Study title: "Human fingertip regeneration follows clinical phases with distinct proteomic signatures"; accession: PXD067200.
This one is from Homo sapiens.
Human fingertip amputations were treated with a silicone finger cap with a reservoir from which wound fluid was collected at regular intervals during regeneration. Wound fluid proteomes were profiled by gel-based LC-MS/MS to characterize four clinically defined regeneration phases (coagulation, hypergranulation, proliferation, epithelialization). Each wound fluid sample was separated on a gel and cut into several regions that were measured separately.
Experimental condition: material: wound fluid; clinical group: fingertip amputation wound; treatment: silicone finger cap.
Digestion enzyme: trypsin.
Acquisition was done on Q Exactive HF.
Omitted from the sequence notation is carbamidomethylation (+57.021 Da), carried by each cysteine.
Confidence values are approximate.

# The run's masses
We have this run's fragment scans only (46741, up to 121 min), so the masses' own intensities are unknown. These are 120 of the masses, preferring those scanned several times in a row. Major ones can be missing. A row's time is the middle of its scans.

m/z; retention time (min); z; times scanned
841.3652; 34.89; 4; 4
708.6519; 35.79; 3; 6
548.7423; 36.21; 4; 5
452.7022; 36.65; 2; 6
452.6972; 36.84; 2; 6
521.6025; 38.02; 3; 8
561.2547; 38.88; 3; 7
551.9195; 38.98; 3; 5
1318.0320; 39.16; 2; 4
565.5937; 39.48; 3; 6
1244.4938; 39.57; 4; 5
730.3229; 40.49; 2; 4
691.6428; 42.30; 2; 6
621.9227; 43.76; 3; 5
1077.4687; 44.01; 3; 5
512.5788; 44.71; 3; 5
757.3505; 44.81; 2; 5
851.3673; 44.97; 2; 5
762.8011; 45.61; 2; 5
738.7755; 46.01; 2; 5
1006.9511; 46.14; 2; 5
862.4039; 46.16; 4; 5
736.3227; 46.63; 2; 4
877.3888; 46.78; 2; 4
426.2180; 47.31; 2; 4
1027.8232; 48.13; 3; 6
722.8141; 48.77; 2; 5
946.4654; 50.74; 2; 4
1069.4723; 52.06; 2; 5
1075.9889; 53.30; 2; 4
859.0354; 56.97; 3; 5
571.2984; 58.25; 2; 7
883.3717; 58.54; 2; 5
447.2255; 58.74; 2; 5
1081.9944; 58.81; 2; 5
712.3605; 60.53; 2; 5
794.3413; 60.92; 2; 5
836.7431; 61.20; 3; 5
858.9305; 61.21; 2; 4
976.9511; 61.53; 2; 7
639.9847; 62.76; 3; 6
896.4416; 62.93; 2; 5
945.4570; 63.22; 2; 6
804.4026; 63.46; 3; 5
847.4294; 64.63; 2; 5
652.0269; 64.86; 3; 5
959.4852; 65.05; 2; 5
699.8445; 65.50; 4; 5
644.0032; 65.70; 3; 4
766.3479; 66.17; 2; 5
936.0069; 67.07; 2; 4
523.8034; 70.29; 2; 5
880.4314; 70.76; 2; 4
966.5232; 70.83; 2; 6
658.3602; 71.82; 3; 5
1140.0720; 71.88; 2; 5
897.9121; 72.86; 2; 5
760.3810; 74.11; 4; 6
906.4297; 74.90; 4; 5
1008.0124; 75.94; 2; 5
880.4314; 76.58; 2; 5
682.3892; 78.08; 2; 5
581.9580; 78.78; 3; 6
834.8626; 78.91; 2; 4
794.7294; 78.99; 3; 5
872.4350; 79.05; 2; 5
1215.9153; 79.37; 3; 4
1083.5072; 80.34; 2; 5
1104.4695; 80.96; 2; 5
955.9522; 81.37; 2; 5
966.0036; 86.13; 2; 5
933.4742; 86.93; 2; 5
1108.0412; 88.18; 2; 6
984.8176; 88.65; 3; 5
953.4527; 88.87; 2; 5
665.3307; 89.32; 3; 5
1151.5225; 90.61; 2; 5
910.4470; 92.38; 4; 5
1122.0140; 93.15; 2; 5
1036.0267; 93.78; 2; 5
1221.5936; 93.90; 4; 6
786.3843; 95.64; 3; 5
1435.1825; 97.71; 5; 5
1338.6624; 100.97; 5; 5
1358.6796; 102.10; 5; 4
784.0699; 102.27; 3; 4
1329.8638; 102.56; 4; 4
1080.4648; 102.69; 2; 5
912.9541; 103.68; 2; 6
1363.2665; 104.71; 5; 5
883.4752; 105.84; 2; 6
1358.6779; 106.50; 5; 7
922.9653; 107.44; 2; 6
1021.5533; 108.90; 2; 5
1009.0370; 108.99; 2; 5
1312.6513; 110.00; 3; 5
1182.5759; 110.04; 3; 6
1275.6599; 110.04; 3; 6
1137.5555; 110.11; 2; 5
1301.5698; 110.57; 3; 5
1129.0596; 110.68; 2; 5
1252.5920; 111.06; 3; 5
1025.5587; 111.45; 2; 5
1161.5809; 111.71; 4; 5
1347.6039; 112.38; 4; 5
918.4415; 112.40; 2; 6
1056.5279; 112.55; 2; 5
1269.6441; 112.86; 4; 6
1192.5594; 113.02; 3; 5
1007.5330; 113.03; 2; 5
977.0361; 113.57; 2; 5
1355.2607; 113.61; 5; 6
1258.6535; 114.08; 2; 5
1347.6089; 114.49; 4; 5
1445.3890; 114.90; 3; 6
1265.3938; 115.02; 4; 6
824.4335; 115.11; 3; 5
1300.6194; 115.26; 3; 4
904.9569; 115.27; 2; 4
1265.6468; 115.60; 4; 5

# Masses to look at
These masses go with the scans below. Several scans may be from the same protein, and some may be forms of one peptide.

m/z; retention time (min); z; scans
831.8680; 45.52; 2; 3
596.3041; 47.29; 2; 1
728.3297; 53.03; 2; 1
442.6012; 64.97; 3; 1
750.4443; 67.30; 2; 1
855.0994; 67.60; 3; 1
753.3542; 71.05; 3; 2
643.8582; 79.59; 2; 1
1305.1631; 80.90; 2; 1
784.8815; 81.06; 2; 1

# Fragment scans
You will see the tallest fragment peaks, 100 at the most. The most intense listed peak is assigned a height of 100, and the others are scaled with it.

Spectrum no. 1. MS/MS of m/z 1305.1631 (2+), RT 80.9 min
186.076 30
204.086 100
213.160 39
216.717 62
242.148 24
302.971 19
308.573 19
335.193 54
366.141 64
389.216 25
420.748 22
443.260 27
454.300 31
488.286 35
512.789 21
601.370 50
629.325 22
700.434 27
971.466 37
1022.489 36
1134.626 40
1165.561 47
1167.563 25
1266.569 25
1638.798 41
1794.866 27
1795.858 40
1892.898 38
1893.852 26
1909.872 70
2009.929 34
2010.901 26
Matched peaks:
335.193,y3 +STK
629.325,y5 +FF
971.466,y8 +NNN
1165.561,y10 +GH
1266.569,y11 +T
1795.858,y17
1909.872,y19 +GG
213.160,b2 +LV
454.300,b5 +LGA
601.370,b6 +F
700.434,b7 +V
242.148,internal-LGA
389.216,internal-LGAF
Leading candidate: LVLGAFVGGSAGNSLTGHNNNFFSTK
Conf.: fairly confident, 90%

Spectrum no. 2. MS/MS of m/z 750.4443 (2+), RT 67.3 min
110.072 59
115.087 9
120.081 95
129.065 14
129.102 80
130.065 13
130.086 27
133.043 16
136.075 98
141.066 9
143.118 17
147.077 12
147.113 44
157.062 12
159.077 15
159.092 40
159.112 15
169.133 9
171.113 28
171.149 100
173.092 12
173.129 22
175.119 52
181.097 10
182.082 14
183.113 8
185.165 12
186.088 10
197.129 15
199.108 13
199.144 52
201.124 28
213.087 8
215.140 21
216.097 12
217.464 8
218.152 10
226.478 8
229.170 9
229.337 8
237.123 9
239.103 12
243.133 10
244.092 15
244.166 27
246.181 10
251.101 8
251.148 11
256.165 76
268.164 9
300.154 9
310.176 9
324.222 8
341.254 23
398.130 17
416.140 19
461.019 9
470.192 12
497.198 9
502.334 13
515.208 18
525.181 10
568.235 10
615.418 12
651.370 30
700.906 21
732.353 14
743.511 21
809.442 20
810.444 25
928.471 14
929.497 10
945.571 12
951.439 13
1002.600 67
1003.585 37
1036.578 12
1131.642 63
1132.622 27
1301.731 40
Matched peaks:
175.119,y1 +R
502.334,y4 +TIL
615.418,y5 +L
743.511,y6 +K
945.571,y8 +SD
1002.600,y9 +G
1131.642,y10 +E
1301.731,y12 +GL
651.370,y12++
700.906,y13++ +V
199.144,b2 +VV
256.165,b3 +G
171.149,a2
300.154,internal-GLE
Leading candidate: VVGLEGSDKLTILR
Conf.: confident, 99%

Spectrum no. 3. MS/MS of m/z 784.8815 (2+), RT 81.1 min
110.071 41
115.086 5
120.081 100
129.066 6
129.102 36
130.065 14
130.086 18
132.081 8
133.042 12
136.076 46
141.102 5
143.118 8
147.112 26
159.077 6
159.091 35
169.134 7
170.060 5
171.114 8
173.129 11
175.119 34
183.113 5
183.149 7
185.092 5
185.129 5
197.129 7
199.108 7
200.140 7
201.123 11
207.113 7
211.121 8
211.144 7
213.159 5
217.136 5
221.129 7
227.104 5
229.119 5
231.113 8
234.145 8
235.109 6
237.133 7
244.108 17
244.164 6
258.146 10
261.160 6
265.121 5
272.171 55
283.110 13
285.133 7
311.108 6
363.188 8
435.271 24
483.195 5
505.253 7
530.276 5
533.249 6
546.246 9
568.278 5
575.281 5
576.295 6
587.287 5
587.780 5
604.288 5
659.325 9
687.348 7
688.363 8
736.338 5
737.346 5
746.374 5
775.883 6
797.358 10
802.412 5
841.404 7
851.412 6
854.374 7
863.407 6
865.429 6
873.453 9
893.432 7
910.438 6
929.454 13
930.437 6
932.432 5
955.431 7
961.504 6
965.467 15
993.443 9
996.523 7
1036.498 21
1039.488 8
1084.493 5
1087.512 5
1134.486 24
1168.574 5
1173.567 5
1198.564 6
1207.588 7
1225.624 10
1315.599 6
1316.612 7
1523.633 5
Matched peaks:
175.119,y1 +R
435.271,y3 +LF
797.358,y6 +CSD
910.438,y7 +L
1039.488,y8 +E
1315.599,y10 +FE
530.276,b4
659.325,b5 +E
932.432,b7 +LC
1134.486,b9 +SD
893.432,y7-NH3
237.133,b2-NH3
775.883,prec-H2O++
120.081,immonium F
133.042,immonium C(cam)
1316.612,y10 isotope
Leading candidate: [+26.0157]-ARFEELCSDLFR
Conf.: leaning, 75%
Next best: other (doubtful, 25%)

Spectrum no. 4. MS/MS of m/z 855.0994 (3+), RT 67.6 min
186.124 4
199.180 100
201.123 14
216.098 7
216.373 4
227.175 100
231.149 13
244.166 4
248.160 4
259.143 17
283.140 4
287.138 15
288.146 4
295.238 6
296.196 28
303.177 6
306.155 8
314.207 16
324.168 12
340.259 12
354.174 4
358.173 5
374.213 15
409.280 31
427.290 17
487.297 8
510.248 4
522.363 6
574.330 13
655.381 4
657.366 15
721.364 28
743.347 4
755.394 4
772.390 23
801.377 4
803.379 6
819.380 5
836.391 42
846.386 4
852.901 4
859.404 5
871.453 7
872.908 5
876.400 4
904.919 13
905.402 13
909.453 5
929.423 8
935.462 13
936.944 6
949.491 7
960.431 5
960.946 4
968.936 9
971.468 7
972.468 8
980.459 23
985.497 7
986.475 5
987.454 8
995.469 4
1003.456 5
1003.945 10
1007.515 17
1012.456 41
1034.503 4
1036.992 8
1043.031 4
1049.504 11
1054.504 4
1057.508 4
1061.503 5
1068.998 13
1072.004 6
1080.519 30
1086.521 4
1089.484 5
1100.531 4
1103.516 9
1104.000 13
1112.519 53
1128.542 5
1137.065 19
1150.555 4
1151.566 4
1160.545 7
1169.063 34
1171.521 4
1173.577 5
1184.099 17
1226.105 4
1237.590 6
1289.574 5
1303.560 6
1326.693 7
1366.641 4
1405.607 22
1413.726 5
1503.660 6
Matched peaks:
303.177,y2 +QR
374.213,y3 +A
487.297,y4 +L
574.330,y5 +S
721.364,y6 +M[+15.9949]
836.391,y7 +D
935.462,y8 +V
1049.504,y9 +N
1150.555,y10 +T
1237.590,y11 +S
1366.641,y12 +E
819.380,y14++ +RD
876.400,y15++ +N
904.919,y16++ +G
968.936,y17++ +Q
1012.456,y18++ +S
1068.998,y19++ +L
1112.519,y20++ +S
1169.063,y21++ +I
227.175,b2 +LL
340.259,b3 +I
427.290,b4 +S
1326.693,b12
1413.726,b13 +S
995.469,b18++
657.366,y6-CH4SO
772.390,y7-CH4SO
1173.577,y11-CH4SO
872.908,y16-CH4SO++
936.944,y17-CH4SO++
960.431,y17-NH3++
980.459,y18-CH4SO++
1003.456,y18-H2O++
1003.945,y18-NH3++
1080.519,y20-CH4SO++
1103.516,y20-H2O++
1104.000,y20-NH3++
1137.065,y21-CH4SO++
1160.545,y21-NH3++
409.280,b4-H2O
522.363,b5-H2O
986.475,b18-H2O++
1086.521,b20-H2O++
199.180,a2
201.123,internal-IS
216.098,internal-SQ
296.196,internal-LIS-H2O
314.207,internal-LIS
1151.566,y10 isotope
Leading candidate: LLISLSQGNRDESTNVDM[+15.9949]SLAQR
Conf.: confident, 99%

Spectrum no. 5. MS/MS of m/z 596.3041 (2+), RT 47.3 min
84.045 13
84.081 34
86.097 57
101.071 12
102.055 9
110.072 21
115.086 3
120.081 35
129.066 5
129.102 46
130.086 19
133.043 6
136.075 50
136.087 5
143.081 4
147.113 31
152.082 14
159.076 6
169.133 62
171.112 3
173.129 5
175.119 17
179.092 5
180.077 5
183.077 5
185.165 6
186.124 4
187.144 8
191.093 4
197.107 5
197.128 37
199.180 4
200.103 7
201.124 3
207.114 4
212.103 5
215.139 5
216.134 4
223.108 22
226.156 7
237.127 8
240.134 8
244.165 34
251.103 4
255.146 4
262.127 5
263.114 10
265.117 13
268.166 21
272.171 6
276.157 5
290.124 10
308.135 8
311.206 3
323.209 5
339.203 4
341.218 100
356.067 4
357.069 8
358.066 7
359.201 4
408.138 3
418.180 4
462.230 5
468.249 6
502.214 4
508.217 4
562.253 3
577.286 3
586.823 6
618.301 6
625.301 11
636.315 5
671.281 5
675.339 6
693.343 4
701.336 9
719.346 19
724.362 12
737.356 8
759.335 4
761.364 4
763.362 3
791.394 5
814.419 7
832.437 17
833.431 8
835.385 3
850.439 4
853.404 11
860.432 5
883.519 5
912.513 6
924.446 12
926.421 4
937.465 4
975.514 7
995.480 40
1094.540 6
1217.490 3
Matched peaks:
175.119,y1 +R
462.230,y4 +GTE
625.301,y5 +Y
724.362,y6 +V
853.404,y7 +E
924.446,y8 +A
995.480,y9 +A
1094.540,y10 +V
197.128,b2 +PV
268.166,b3 +A
339.203,b4 +A
468.249,b5 +E
835.385,y7-H2O
169.133,a2
311.206,a4
84.045,immonium E-H2O
102.055,immonium E
136.075,immonium Y
Leading candidate: PVAAEVYGTER
Conf.: confident, 99%

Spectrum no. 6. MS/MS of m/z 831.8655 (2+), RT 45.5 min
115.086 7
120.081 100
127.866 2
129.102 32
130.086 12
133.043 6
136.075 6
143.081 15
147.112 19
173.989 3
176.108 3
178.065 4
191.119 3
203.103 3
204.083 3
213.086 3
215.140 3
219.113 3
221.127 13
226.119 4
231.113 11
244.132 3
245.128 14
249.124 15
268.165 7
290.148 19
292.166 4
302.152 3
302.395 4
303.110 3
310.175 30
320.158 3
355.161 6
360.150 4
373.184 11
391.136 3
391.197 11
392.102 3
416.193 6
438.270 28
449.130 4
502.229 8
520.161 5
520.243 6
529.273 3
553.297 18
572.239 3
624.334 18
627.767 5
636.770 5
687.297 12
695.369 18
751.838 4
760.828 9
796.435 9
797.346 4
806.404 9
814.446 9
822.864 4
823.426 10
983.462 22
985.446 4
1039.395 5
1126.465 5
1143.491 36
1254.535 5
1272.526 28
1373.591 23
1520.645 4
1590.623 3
Matched peaks: -
Leading candidate: none found

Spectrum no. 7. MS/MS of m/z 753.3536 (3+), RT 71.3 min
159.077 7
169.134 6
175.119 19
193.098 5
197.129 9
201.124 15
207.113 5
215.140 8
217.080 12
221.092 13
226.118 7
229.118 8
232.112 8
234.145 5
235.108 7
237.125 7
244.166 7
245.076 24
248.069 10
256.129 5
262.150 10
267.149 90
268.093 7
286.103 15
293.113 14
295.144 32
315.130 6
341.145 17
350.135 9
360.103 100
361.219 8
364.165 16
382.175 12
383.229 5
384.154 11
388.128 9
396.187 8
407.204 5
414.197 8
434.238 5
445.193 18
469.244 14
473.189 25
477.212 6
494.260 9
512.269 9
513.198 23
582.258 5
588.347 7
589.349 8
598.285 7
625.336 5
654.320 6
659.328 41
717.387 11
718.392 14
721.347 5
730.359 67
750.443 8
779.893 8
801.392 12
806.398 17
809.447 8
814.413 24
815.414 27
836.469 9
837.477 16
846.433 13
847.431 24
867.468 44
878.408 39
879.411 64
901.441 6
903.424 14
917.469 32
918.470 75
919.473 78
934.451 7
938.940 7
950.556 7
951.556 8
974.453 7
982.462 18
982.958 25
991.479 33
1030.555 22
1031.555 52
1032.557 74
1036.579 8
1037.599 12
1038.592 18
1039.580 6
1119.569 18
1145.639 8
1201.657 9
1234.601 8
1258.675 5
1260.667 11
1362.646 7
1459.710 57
Matched peaks:
175.119,y1 +R
659.328,y5
806.398,y6 +F
934.451,y7 +Q
991.479,y8 +G
1119.569,y9 +K
1234.601,y10 +D
1362.646,y12 +GA
1459.710,y13 +P
730.359,y13++
779.893,y14++ +V
903.424,y16++ +SC
938.940,y17++ +A
982.462,y18++ +S
295.144,b2 +FF
382.175,b3 +S
974.453,y8-NH3
721.347,y13-H2O++
364.165,b3-H2O
267.149,a2
226.118,internal-PGA
341.145,internal-PGAD
982.958,y18++ isotope
Leading candidate: FFSASCVPGADKGQFPNLCR
Conf.: confident, 99%

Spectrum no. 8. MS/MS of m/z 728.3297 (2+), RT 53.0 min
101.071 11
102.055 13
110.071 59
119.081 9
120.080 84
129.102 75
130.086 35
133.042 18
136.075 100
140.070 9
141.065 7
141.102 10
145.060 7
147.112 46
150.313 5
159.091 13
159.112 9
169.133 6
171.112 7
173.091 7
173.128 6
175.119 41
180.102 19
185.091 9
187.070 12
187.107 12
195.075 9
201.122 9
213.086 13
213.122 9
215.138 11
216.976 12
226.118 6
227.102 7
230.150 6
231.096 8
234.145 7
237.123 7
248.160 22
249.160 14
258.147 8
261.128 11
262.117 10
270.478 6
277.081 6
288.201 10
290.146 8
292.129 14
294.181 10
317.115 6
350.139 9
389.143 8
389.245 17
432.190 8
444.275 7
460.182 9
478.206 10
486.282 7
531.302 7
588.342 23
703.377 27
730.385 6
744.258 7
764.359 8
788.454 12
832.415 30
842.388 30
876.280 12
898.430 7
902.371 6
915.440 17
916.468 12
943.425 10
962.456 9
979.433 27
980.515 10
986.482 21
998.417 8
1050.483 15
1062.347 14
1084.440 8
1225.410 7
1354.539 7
Matched peaks:
175.119,y1 +R
288.201,y2 +L
389.245,y3 +T
588.342,y5 +AQ
703.377,y6 +D
832.415,y7 +E
979.433,y8 +M[+15.9949]
1050.483,y9 +A
145.060,b2 +SG
292.129,b3 +F
986.482,y9-CH4SO
389.143,b4-NH3
460.182,b5-NH3
101.071,immonium Q
102.055,immonium E
120.080,immonium F
Leading candidate: SGFNAM[+15.9949]EDAQTLR
Conf.: confident, 99%

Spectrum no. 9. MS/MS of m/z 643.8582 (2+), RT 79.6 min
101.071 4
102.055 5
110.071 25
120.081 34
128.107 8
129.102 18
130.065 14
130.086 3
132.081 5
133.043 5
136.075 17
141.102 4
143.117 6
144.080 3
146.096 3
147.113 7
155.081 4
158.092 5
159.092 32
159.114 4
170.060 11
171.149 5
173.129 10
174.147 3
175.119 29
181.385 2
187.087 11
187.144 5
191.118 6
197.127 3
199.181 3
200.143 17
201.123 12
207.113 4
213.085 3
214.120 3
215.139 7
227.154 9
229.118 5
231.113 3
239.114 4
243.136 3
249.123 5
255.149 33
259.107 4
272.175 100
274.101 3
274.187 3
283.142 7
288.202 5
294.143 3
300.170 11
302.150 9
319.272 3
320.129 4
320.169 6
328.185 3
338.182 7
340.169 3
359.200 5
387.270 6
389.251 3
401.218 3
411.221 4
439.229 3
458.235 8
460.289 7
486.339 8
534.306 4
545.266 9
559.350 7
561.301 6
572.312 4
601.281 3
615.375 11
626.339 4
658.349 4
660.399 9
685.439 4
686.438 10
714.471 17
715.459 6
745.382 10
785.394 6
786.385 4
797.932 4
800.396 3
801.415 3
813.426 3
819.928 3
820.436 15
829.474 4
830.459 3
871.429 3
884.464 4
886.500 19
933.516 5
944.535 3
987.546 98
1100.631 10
Matched peaks:
175.119,y1 +R
288.202,y2 +L
387.270,y3 +V
486.339,y4 +V
615.375,y5 +E
829.474,y7 +DV
886.500,y8 +G
987.546,y9 +T
1100.631,y10 +I
300.170,b2 +WI
401.218,b3 +T
458.235,b4 +G
158.092,y1-NH3
272.175,a2
274.101,internal-TGD
328.185,internal-VEV
102.055,immonium E
159.092,immonium W
Leading candidate: WITGDVEVVLR
Conf.: confident, 99%

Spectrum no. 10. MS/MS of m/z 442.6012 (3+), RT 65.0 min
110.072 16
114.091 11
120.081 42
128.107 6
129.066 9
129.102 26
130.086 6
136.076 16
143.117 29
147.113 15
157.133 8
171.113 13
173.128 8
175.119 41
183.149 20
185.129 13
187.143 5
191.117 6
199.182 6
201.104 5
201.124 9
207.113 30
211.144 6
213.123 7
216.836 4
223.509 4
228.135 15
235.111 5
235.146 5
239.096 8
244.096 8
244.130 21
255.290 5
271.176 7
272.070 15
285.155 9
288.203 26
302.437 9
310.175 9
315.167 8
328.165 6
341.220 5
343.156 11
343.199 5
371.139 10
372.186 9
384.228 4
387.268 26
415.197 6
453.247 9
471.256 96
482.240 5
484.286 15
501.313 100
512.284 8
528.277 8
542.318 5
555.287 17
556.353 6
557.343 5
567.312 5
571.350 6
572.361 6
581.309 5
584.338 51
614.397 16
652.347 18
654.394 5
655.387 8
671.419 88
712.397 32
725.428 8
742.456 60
Matched peaks:
175.119,y1 +R
288.203,y2 +L
387.268,y3 +V
501.313,y4 +N
614.397,y5 +L
671.419,y6 +G
742.456,y7 +A
244.130,b2 +KD
315.167,b3 +A
372.186,b4 +G
471.256,b5 +V
584.338,b6 +I
712.397,b8 +AG
271.176,y2-NH3
484.286,y4-NH3
654.394,y6-NH3
725.428,y7-NH3
453.247,b5-H2O
567.312,b6-NH3
129.066,internal-AG
143.117,internal-GL-CO
157.133,internal-IA-CO
171.113,internal-GL
185.129,internal-IA
228.135,internal-LN
285.155,internal-GLN
341.220,internal-AGVI
Leading candidate: KDAGVIAGLNVLR
Conf.: confident, 99%

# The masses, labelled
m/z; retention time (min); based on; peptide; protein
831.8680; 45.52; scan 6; no label; -
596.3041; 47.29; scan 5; PVAAEVYGTER; LTF
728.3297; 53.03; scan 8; SGFNAM[+15.9949]EDAQTLR; ANXA4
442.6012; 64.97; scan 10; KDAGVIAGLNVLR; HSPA1A (or a close relative)
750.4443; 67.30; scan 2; VVGLEGSDKLTILR; FCN1
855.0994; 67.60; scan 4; LLISLSQGNRDESTNVDM[+15.9949]SLAQR; ANXA11
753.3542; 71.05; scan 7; FFSASCVPGADKGQFPNLCR; LTF
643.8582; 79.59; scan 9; WITGDVEVVLR; ALOX5
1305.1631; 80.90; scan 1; LVLGAFVGGSAGNSLTGHNNNFFSTK; FCN1
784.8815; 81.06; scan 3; [+26.0157]-ARFEELCSDLFR (uncertain); HSPA1A (or a close relative), if the peptide is right

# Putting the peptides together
- Scans 1 and 2: 2 peptides of Ficolin-1 (FCN1, O00602). These scans cover residues 38-51 and 234-259 of its 326 residues.
- Scans 5 and 7: 2 peptides of Lactotransferrin (LTF, P02788). These scans cover residues 95-105 and 171-190 of its 710 residues.